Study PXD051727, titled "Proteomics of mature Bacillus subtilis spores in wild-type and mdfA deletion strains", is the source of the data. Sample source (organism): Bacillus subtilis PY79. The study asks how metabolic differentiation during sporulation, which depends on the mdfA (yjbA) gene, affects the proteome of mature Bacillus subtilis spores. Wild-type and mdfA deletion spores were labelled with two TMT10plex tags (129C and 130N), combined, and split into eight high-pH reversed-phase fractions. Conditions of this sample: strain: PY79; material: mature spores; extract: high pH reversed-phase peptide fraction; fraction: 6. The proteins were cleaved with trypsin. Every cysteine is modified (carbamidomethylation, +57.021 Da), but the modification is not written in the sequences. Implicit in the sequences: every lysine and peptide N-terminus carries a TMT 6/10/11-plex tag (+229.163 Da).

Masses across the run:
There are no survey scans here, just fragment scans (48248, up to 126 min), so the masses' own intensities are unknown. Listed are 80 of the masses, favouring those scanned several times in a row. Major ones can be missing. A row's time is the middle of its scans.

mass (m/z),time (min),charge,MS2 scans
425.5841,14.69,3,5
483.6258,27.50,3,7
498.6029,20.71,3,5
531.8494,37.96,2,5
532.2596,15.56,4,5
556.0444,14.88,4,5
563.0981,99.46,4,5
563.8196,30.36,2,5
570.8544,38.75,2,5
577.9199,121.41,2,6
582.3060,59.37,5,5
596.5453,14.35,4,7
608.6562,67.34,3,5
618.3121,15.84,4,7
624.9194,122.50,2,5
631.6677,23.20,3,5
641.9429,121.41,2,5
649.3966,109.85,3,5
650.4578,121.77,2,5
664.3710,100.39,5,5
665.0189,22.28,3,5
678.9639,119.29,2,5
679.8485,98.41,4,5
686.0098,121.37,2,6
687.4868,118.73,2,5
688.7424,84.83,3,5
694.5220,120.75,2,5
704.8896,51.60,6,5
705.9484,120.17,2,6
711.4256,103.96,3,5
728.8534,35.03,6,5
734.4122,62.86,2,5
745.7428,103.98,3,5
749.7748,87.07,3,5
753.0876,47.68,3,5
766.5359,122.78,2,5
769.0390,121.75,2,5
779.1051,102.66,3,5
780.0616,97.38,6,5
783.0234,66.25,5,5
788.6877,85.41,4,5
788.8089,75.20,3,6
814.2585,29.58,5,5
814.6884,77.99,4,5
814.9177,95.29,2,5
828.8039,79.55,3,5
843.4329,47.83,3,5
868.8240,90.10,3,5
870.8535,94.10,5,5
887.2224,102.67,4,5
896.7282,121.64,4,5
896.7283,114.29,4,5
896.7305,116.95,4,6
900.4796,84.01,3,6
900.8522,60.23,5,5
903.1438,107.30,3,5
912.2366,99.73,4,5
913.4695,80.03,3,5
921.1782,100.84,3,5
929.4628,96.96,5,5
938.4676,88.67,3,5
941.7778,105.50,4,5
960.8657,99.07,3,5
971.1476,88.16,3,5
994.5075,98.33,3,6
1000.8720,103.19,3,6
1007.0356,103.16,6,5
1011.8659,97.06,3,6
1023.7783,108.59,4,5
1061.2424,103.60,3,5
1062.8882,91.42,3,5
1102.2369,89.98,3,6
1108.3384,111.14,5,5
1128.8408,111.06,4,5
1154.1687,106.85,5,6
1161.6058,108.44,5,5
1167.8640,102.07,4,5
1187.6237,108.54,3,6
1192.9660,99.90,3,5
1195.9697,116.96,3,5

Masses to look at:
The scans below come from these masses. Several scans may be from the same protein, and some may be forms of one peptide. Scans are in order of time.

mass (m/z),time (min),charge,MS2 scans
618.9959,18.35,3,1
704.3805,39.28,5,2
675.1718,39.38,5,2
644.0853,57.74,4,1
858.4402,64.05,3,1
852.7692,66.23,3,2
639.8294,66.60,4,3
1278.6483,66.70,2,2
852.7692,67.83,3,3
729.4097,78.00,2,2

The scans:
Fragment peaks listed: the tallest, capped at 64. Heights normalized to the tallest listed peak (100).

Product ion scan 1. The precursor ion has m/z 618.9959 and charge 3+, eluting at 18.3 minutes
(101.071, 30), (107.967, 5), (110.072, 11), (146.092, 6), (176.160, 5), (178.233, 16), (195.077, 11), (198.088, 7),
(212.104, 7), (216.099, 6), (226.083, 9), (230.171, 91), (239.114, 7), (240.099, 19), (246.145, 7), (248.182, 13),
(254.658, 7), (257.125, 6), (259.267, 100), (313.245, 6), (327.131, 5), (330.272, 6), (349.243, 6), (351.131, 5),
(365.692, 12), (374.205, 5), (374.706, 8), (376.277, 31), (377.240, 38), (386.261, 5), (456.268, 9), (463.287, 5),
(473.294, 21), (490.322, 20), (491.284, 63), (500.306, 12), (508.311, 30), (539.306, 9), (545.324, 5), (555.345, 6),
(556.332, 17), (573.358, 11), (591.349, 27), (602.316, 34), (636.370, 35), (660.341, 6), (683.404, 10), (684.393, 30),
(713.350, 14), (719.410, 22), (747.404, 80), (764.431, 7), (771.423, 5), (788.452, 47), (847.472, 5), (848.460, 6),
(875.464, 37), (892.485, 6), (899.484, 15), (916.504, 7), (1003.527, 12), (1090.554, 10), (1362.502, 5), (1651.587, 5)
Candidate: FNQQQQSQM(ox)NK
Conf.: 0.90
Runners-up: none
Annotated peaks:
mz,ion
230.17,cleaved tag
747.40,b4
491.28,b2
788.45,y5-CH4SO
377.24,b1
875.46,b5
602.32,b3-NH3
376.28,y1
101.07,immonium Q
591.35,a3
719.41,a4
473.29,y2-NH3
490.32,y2
1003.53,b6
573.36,y3-CH4SO
1090.55,b7
916.50,y6-CH4SO
349.24,a1
847.47,a5
463.29,a2

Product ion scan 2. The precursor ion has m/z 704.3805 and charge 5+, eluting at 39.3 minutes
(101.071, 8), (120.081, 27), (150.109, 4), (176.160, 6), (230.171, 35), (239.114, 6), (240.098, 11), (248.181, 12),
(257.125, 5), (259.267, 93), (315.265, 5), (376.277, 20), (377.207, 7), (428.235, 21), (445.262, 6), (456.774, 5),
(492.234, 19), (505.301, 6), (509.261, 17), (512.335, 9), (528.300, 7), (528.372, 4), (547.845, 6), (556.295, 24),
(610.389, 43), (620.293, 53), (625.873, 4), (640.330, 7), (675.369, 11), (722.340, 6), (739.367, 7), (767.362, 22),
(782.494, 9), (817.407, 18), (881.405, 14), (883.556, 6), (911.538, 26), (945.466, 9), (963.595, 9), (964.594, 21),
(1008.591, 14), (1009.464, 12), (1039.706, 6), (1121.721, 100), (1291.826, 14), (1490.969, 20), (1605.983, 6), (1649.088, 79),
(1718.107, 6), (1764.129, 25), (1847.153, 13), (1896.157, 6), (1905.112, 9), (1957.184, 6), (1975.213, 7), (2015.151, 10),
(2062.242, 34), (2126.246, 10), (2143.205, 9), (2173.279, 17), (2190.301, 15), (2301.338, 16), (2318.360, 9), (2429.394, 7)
Candidate: M(ox)DQFNQQQQSQM(ox)NKGIPGKPHK
Conf.: 0.99
Runners-up: none
Annotated peaks:
mz,ion
1121.72,y6
1649.09,y9
620.29,b3
610.39,y3
230.17,cleaved tag
120.08,immonium F
556.30,b3-CH4SO
767.36,b4
428.24,b2-CH4SO
376.28,y1
492.23,b2
817.41,b5-CH4SO
881.41,b5
1291.83,y8
1009.46,b6
945.47,b6-CH4SO
101.07,immonium Q
739.37,a4
377.21,b1
528.37,int. KGI

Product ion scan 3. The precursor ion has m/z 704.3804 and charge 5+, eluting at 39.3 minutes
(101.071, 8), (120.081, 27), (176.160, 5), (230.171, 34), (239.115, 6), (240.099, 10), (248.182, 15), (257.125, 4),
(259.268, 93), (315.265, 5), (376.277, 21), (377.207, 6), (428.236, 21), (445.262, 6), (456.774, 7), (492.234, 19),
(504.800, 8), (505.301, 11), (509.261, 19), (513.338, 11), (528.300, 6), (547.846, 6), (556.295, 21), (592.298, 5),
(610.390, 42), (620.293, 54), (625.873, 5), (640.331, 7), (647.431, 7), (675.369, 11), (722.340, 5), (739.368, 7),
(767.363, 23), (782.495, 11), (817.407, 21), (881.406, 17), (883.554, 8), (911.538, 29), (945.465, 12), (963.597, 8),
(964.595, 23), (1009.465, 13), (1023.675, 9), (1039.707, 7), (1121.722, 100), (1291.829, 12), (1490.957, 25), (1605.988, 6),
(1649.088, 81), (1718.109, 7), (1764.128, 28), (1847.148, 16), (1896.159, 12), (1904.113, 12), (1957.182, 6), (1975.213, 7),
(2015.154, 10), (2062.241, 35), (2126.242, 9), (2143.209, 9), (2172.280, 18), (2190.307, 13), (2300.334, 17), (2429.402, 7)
Same precursor as scan 2 and at about the same time. Shared peaks include that scan's b4, b5, b6, y1, y3, y6, y8 and y9.
Candidate: M(ox)DQFNQQQQSQM(ox)NKGIPGKPHK
Conf.: 0.99
Runners-up: none
Annotated peaks:
mz,ion
1121.72,y6
1649.09,y9
620.29,b3
610.39,y3
230.17,cleaved tag
120.08,immonium F
767.36,b4
817.41,b5-CH4SO
556.30,b3-CH4SO
376.28,y1
428.24,b2-CH4SO
492.23,b2
881.41,b5
1009.47,b6
945.47,b6-CH4SO
1291.83,y8
513.34,y2
101.07,immonium Q
739.37,a4
377.21,b1
592.30,a3

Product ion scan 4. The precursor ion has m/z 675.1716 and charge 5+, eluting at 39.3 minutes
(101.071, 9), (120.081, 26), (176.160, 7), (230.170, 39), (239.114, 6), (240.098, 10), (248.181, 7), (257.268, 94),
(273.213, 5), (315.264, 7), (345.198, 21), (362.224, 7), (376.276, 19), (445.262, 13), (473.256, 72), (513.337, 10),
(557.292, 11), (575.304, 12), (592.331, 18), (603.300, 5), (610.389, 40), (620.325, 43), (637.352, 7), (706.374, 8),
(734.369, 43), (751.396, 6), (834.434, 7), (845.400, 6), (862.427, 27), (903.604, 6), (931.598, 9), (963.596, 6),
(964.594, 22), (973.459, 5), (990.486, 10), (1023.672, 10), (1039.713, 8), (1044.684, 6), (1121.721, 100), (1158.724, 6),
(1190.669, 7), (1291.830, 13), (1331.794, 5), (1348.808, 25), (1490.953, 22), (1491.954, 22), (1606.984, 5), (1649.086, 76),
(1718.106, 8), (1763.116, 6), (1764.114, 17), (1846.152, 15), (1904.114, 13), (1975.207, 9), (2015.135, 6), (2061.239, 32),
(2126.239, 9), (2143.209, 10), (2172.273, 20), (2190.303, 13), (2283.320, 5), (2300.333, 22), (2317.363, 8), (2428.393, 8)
Compared with scan 3, this peptide measures about 146.04 Da lighter. Recurring here: that scan's y1, y2, y3, y6, y8 and y9.
Candidate: DQFNQQQQSQM(ox)N(deam)KGIPGKPHK
Conf.: 0.65
Runners-up: DQFNQQQQSQ(deam)M(ox)NKGIPGKPHK, 0.15; DQFNQQQQ(deam)SQM(ox)NKGIPGKPHK, 0.05; DQFNQQQ(deam)QSQM(ox)NKGIPGKPHK, 0.05
These differ only in where the modification sits.
Annotated peaks (best match):
mz,ion
1121.72,y6
1649.09,y9
473.26,b2
620.33,b3
734.37,b4
610.39,y3
230.17,cleaved tag
862.43,b5
120.08,immonium F
345.20,b1
376.28,y1
592.33,a3
1764.11,y10
1291.83,y8
2190.30,y14-CH4SO
445.26,a2
513.34,y2
990.49,b6
101.07,immonium Q
2126.24,y13
1975.21,y12-CH4SO
706.37,a4
834.43,a5
845.40,b5-NH3
973.46,b6-NH3
603.30,b3-NH3

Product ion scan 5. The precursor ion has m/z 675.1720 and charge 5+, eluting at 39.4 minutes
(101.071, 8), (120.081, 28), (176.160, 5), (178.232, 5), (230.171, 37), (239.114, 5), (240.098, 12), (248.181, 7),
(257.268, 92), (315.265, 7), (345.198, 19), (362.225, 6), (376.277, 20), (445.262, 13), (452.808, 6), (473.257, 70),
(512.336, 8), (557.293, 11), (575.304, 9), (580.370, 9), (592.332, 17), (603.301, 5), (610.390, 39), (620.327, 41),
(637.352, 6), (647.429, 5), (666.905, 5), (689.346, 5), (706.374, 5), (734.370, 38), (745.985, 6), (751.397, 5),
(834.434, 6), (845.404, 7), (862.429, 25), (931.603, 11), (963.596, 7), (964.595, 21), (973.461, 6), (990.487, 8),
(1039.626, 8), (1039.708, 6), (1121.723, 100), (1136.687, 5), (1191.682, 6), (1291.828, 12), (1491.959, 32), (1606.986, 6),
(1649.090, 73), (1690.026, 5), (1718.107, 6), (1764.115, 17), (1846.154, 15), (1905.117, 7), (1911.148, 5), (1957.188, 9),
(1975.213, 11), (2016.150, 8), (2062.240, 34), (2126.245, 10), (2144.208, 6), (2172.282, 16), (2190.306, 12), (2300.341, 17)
Relative to scan 3, this peptide measures about 146.04 Da lighter. Shared peaks include scan 3's y1, y3, y6, y8 and y9.
Candidate: DQFNQQQQSQM(ox)N(deam)KGIPGKPHK
Conf.: 0.85
Runners-up: DQFNQQQQSQ(deam)M(ox)NKGIPGKPHK, 0.05
These differ only in where the modification sits.
Annotated peaks (best match):
mz,ion
1121.72,y6
1649.09,y9
473.26,b2
620.33,b3
610.39,y3
734.37,b4
230.17,cleaved tag
2062.24,y13-CH4SO
120.08,immonium F
862.43,b5
376.28,y1
345.20,b1
1764.12,y10
592.33,a3
445.26,a2
2190.31,y14-CH4SO
1291.83,y8
1975.21,y12-CH4SO
2126.25,y13
101.07,immonium Q
990.49,b6
845.40,b5-NH3
834.43,a5
1191.68,y15++
973.46,b6-NH3
603.30,b3-NH3
706.37,a4
1911.15,y11

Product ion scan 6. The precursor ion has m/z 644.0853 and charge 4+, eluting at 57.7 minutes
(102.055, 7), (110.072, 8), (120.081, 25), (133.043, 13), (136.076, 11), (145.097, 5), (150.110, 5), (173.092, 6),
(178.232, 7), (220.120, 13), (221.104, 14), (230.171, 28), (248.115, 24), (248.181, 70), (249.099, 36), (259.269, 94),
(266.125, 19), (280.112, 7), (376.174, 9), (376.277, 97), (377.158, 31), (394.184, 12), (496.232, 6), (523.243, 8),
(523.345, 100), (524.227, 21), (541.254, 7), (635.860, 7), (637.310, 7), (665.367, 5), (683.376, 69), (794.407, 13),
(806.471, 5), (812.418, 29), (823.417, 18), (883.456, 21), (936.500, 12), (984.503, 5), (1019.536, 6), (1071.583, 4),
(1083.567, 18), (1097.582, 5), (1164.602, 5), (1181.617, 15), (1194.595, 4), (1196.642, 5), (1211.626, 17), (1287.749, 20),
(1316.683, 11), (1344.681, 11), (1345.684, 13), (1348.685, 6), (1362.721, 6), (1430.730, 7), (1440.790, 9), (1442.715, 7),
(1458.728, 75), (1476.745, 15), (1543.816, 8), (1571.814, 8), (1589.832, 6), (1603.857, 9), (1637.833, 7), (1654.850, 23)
Candidate: QHQFITSQYNITAECFK
Conf.: 0.99
Runners-up: none
Annotated peaks:
mz,ion
523.35,y2
376.28,y1
1458.73,b10-H2O
683.38,y3
812.42,y4
230.17,cleaved tag
120.08,immonium F
883.46,y5
266.13,int. HQ
1211.63,y8
1476.75,b10
1345.68,b9-NH3
133.04,immonium C(cam)
794.41,y4-H2O
136.08,immonium Y
1344.68,b9-H2O
110.07,immonium H
1571.81,b11-H2O
102.06,immonium E
173.09,int. TA
1589.83,b11
1097.58,y7
984.50,y6
665.37,y3-H2O
145.10,int. TA-CO
1071.58,b7
1194.60,y8-NH3

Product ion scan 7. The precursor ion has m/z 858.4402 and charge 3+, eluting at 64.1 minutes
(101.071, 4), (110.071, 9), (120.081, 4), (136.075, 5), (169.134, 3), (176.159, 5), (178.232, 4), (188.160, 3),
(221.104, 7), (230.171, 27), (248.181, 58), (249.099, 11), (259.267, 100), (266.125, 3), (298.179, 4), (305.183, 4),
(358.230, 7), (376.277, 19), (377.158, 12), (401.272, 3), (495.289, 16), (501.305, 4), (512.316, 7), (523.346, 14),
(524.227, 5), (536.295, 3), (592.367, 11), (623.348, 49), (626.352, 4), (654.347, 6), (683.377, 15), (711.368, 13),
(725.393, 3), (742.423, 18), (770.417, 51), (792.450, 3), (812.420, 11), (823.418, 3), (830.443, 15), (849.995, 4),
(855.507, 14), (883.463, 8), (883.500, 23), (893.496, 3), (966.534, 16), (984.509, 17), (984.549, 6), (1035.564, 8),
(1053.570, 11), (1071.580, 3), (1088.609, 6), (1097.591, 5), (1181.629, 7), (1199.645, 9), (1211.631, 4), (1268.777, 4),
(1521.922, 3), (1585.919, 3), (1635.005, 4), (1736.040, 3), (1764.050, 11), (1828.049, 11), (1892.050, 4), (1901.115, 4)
The same neutral mass as scan 6, in a different charge state, but 6 min later. Recurring here: that scan's y1, y2, y3, y4, y5, y6, y7 and y8.
Candidate: QHQFITSQYNITAECFK
Conf.: 0.90
Runners-up: none
Annotated peaks:
mz,ion
770.42,b4
623.35,b3
230.17,cleaved tag
883.50,b5
376.28,y1
742.42,a4
984.51,y6
966.53,b6-H2O
495.29,b2
683.38,y3
855.51,a5
523.35,y2
1053.57,b7-H2O
812.42,y4
110.07,immonium H
1199.65,b8
883.46,y5
1181.63,b8-H2O
358.23,b1
984.55,b6
136.08,immonium Y
1097.59,y7
101.07,immonium Q
120.08,immonium F
1211.63,y8
266.13,int. HQ
1071.58,b7
536.30,b7++

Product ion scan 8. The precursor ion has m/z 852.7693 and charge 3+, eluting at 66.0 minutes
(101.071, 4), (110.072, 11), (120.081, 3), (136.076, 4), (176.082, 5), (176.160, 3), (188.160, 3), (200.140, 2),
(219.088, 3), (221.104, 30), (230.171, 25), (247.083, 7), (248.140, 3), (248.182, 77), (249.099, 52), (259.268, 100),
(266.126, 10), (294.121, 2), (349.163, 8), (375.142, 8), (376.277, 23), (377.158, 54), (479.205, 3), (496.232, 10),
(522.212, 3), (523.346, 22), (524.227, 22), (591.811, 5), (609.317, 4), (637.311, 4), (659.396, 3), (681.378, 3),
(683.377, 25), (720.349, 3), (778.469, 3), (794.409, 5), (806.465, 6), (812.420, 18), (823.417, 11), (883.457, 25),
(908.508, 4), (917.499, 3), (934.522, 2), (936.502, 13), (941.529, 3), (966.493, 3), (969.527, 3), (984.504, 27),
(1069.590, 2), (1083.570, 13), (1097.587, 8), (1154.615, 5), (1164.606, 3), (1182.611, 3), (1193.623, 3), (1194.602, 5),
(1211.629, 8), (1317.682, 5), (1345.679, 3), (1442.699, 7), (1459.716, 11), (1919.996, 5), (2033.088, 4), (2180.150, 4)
Candidate: QHQFITSQ(-nh3)YNITAECFK
Conf.: 0.25
Runners-up: Q(-nh3)HQFITSQYNITAECFK, 0.25; QHQ(-nh3)FITSQYNITAECFK, 0.25
These differ only in where the modification sits.
Annotated peaks (best match):
mz,ion
984.50,y6
683.38,y3
883.46,y5
230.17,cleaved tag
376.28,y1
523.35,y2
812.42,y4
1459.72,b10
110.07,immonium H
1211.63,y8
1097.59,y7
1442.70,b10-NH3
591.81,b8++
794.41,y4-H2O
1194.60,y8-NH3
1154.62,a8
1317.68,a9
136.08,immonium Y
101.07,immonium Q
1164.61,b8-H2O
966.49,y6-H2O
1182.61,b8
1193.62,y8-H2O
1345.68,b9
120.08,immonium F

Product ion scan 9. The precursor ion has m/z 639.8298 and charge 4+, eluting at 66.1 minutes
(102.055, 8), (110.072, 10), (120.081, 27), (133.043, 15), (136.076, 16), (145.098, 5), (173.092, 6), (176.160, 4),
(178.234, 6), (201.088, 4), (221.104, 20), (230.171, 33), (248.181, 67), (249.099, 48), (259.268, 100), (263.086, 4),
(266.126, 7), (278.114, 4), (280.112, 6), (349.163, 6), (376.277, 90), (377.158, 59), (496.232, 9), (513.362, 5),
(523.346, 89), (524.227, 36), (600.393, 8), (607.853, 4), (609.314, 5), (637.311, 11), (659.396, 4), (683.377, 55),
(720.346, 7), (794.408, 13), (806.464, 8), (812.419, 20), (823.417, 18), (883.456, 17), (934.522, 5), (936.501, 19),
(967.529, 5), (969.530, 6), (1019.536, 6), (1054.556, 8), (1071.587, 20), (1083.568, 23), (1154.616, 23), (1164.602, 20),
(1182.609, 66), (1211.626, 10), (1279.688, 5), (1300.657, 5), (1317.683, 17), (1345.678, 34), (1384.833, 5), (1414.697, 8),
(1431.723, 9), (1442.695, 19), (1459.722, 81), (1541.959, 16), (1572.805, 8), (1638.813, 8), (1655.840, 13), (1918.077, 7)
Candidate: QHQFITSQ(-nh3)YNITAECFK
Conf.: 0.35
Runners-up: Q(-nh3)HQFITSQYNITAECFK, 0.20; QHQ(-nh3)FITSQYNITAECFK, 0.20
These differ only in where the modification sits.
Annotated peaks (best match):
mz,ion
376.28,y1
523.35,y2
1459.72,b10
1182.61,b8
683.38,y3
1345.68,b9
230.17,cleaved tag
120.08,immonium F
1154.62,a8
1071.59,b7
1164.60,b8-H2O
812.42,y4
1442.70,b10-NH3
883.46,y5
1317.68,a9
136.08,immonium Y
133.04,immonium C(cam)
1655.84,b12-H2O
794.41,y4-H2O
1211.63,y8
110.07,immonium H
1431.72,a10
1054.56,b7-NH3
102.06,immonium E
1572.81,b11
266.13,int. HQ
173.09,int. TA
967.53,b6-NH3
145.10,int. TA-CO
201.09,int. AE
278.11,int. YN

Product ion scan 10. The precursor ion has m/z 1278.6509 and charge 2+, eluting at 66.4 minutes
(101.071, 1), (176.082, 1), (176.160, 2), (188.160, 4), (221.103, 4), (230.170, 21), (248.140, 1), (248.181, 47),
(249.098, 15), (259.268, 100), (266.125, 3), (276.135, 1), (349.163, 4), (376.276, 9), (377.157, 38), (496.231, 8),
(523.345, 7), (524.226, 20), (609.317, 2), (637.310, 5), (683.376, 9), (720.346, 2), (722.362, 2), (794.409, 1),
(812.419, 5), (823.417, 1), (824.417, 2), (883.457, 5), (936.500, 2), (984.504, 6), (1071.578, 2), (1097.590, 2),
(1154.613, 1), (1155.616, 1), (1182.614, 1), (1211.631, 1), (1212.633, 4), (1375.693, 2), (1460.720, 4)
Candidate: QHQFITSQ(-nh3)YNITAECFK
Conf.: 0.30
Runners-up: none
Annotated peaks:
mz,ion
230.17,cleaved tag
376.28,y1
683.38,y3
523.35,y2
984.50,y6
883.46,y5
812.42,y4
1071.58,b7
1097.59,y7
1182.61,b8
1155.62,a8 13C
794.41,y4-H2O
1154.61,a8
1211.63,y8
101.07,immonium Q

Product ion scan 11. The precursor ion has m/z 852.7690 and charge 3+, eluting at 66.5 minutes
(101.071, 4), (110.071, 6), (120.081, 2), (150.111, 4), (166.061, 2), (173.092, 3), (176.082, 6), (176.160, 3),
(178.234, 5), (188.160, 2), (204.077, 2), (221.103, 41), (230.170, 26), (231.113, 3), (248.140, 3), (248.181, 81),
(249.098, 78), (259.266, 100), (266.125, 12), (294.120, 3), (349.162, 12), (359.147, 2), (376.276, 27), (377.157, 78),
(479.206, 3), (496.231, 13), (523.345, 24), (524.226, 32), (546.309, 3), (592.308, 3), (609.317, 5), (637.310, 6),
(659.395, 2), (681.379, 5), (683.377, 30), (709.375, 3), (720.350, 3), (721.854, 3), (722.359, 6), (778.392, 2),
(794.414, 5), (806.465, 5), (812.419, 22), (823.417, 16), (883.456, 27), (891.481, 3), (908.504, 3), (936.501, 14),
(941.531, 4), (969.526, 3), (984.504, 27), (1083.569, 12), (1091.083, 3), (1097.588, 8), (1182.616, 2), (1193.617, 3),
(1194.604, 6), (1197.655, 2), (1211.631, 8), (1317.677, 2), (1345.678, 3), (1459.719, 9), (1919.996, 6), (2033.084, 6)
Candidate: Q(-nh3)HQFITSQYNITAECFK
Conf.: 0.25
Runners-up: QHQFITSQ(-nh3)YNITAECFK, 0.25; QHQ(-nh3)FITSQYNITAECFK, 0.25
These differ only in where the modification sits.
Annotated peaks (best match):
mz,ion
683.38,y3
376.28,y1
883.46,y5
984.50,y6
230.17,cleaved tag
523.35,y2
812.42,y4
1459.72,b10
1097.59,y7
1211.63,y8
110.07,immonium H
1194.60,y8-NH3
794.41,y4-H2O
101.07,immonium Q
721.85,b10-NH3++
1193.62,y8-H2O
1345.68,b9
120.08,immonium F
1317.68,a9
1182.62,b8
778.39,b11-NH3++

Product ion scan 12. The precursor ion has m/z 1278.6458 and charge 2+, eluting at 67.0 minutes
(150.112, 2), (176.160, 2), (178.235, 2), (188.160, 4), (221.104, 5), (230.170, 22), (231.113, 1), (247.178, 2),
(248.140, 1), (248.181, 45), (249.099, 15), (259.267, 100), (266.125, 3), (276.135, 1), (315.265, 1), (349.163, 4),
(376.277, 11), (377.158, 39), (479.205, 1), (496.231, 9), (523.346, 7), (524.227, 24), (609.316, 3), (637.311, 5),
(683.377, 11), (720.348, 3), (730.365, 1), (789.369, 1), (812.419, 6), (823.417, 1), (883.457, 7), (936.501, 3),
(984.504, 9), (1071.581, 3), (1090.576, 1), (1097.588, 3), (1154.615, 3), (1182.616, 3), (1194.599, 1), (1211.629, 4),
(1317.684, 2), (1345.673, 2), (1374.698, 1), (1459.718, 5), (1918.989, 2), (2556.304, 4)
Compared with scan 7, this peptide measures about 17.02 Da lighter. Recurring here: scan 7's y1, y2, y3, y4, y5, y6, y7 and y8. Shifted by that mass: scan 7's b8 to 1182.62.
Candidate: QHQFITSQ(-nh3)YNITAECFK
Conf.: 0.65
Runners-up: none
Annotated peaks:
mz,ion
230.17,cleaved tag
376.28,y1
683.38,y3
984.50,y6
883.46,y5
523.35,y2
812.42,y4
1459.72,b10
2556.30,precursor
1211.63,y8
1154.62,a8
1097.59,y7
1071.58,b7
1182.62,b8
1317.68,a9
1345.67,b9
1374.70,y9
1194.60,y8-NH3
730.37,b10++

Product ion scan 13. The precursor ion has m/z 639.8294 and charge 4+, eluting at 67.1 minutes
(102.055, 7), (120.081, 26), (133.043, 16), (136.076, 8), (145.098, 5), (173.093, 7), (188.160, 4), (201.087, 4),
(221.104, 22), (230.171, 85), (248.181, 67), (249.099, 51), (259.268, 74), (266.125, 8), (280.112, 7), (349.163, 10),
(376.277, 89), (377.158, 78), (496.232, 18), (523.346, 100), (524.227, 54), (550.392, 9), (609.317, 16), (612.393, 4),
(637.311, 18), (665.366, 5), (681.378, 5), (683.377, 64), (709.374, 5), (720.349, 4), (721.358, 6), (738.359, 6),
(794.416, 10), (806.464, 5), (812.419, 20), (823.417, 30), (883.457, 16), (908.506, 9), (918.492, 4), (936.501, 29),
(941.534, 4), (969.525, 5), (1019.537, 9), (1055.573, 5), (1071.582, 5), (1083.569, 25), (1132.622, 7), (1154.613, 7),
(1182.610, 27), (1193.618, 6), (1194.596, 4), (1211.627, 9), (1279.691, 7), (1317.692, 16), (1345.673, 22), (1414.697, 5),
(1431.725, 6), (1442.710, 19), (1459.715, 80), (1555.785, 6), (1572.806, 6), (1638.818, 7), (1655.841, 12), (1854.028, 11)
Candidate: QHQFITSQ(-nh3)YNITAECFK
Conf.: 0.50
Runners-up: QHQFITSQYN(-nh3)ITAECFK, 0.10; Q(-nh3)HQFITSQYNITAECFK, 0.05; QHQ(-nh3)FITSQYNITAECFK, 0.05
These differ only in where the modification sits.
Annotated peaks (best match):
mz,ion
523.35,y2
376.28,y1
230.17,cleaved tag
1459.72,b10
683.38,y3
1182.61,b8
120.08,immonium F
1345.67,b9
812.42,y4
883.46,y5
133.04,immonium C(cam)
1655.84,b12-H2O
794.42,y4-H2O
1211.63,y8
136.08,immonium Y
266.13,int. HQ
102.06,immonium E
173.09,int. TA
1154.61,a8
1572.81,b11
1555.79,b11-NH3
1431.73,a10
1193.62,y8-H2O
721.36,b10-H2O++
1071.58,b7
145.10,int. TA-CO
665.37,y3-H2O
1194.60,y8-NH3
201.09,int. AE

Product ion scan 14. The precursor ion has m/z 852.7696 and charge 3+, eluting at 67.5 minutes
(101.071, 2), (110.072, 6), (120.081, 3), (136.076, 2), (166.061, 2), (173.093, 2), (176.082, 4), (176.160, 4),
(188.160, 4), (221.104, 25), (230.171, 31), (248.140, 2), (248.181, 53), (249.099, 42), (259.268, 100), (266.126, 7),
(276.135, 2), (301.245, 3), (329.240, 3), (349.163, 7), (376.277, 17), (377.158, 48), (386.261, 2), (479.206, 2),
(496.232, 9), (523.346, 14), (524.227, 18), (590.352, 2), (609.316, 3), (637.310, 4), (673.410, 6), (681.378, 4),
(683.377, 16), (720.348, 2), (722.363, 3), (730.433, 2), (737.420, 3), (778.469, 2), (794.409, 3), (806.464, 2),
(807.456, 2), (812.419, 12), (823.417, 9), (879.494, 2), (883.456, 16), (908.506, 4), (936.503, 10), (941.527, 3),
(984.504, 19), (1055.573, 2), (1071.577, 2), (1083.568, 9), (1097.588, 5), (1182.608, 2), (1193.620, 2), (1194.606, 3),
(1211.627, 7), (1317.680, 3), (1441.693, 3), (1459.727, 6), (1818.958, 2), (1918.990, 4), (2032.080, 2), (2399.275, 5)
Against scan 7, this peptide measures about 17.01 Da lighter. Recurring here: scan 7's y1, y2, y3, y4, y5, y6, y7 and y8. Moved by the same mass: that scan's b8 to 1182.61.
Candidate: QHQFITSQ(-nh3)YNITAECFK
Conf.: 0.60
Runners-up: Q(-nh3)HQFITSQYNITAECFK, 0.05; QHQ(-nh3)FITSQYNITAECFK, 0.05
These differ only in where the modification sits.
Annotated peaks (best match):
mz,ion
230.17,cleaved tag
984.50,y6
376.28,y1
683.38,y3
883.46,y5
523.35,y2
812.42,y4
1211.63,y8
1459.73,b10
110.07,immonium H
1097.59,y7
120.08,immonium F
794.41,y4-H2O
1194.61,y8-NH3
101.07,immonium Q
1182.61,b8
1193.62,y8-H2O
1071.58,b7
136.08,immonium Y

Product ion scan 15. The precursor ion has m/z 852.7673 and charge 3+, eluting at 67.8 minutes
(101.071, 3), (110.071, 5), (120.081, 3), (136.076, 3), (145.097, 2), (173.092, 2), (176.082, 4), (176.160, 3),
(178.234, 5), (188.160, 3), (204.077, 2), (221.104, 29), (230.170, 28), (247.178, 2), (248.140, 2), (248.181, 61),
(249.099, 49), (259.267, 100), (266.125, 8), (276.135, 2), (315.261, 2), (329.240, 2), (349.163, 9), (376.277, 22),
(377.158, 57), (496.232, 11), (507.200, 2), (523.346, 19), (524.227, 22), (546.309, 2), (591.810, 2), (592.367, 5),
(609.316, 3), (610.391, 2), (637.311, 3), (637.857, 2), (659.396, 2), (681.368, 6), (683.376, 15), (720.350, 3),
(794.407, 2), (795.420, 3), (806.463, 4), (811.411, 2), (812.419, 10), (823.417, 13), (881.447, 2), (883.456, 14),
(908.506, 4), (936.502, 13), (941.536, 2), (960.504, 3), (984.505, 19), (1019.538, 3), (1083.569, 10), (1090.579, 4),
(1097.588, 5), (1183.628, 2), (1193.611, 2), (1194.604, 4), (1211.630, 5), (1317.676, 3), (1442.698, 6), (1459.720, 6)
Candidate: Q(-nh3)HQFITSQYNITAECFK
Conf.: 0.25
Runners-up: QHQFITSQ(-nh3)YNITAECFK, 0.25; QHQ(-nh3)FITSQYNITAECFK, 0.25
These differ only in where the modification sits.
Annotated peaks (best match):
mz,ion
230.17,cleaved tag
376.28,y1
523.35,y2
984.51,y6
683.38,y3
883.46,y5
812.42,y4
1459.72,b10
1442.70,b10-NH3
110.07,immonium H
1211.63,y8
1097.59,y7
1194.60,y8-NH3
101.07,immonium Q
136.08,immonium Y
120.08,immonium F
794.41,y4-H2O
1193.61,y8-H2O
591.81,b8++

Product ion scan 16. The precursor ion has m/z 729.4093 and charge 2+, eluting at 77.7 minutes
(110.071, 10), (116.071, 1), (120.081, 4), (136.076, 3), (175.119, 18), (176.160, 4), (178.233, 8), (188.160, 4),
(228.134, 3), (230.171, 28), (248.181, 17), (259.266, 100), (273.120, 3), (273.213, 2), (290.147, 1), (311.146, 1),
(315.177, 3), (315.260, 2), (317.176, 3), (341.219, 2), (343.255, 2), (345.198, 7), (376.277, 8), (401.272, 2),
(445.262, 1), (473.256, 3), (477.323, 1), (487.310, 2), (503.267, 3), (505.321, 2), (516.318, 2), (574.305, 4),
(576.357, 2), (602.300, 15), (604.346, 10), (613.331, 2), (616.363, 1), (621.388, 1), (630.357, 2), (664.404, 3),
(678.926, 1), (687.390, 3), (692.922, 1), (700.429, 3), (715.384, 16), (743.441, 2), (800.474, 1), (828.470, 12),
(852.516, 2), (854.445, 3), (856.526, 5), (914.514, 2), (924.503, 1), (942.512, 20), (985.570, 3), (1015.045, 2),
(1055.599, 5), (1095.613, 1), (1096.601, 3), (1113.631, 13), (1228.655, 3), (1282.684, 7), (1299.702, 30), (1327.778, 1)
Candidate: DQELLNILDR
Conf.: 0.99
Runners-up: none
Annotated peaks:
mz,ion
230.17,cleaved tag
942.51,b6
175.12,y1
715.38,b4
602.30,b3
1113.63,y9
828.47,b5
345.20,b1
856.53,y7
1055.60,b7
574.31,a3
1096.60,y9-NH3
473.26,b2
985.57,y8
273.12,y2-NH3
687.39,a4
630.36,y5
743.44,y6
516.32,y4
341.22,int. LLN
613.33,y5-NH3
914.51,a6
924.50,b6-H2O
445.26,a2
290.15,y2
1095.61,y9-H2O
800.47,a5

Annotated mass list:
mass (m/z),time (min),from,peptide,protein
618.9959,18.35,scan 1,FNQQQQSQM(ox)NK,yhcQ
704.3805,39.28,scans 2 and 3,M(ox)DQFNQQQQSQM(ox)NKGIPGKPHK,yhcQ
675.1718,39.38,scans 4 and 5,DQFNQQQQSQM(ox)N(deam)KGIPGKPHK (site uncertain),yhcQ
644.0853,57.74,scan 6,QHQFITSQYNITAECFK,yhcQ
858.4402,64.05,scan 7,QHQFITSQYNITAECFK,yhcQ
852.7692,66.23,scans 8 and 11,QHQFITSQ(-nh3)YNITAECFK (only a guess),"yhcQ, if the peptide is right"
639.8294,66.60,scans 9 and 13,QHQFITSQ(-nh3)YNITAECFK (only a guess),"yhcQ, if the peptide is right"
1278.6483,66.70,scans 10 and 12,QHQFITSQ(-nh3)YNITAECFK (uncertain),"yhcQ, if the peptide is right"
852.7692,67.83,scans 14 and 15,QHQFITSQ(-nh3)YNITAECFK (uncertain),"yhcQ, if the peptide is right"
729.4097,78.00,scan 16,DQELLNILDR,yhcQ

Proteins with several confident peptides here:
- Scans 1, 2, 3, 4, 5, 6, 7 and 16: 5 peptides of Spore coat protein F-like protein YhcQ (yhcQ, P54601). These scans cover residues 1-22 and 55-81 of its 217 residues. Scans 8, 9, 10, 11, 12, 13, 14 and 15 may belong here too.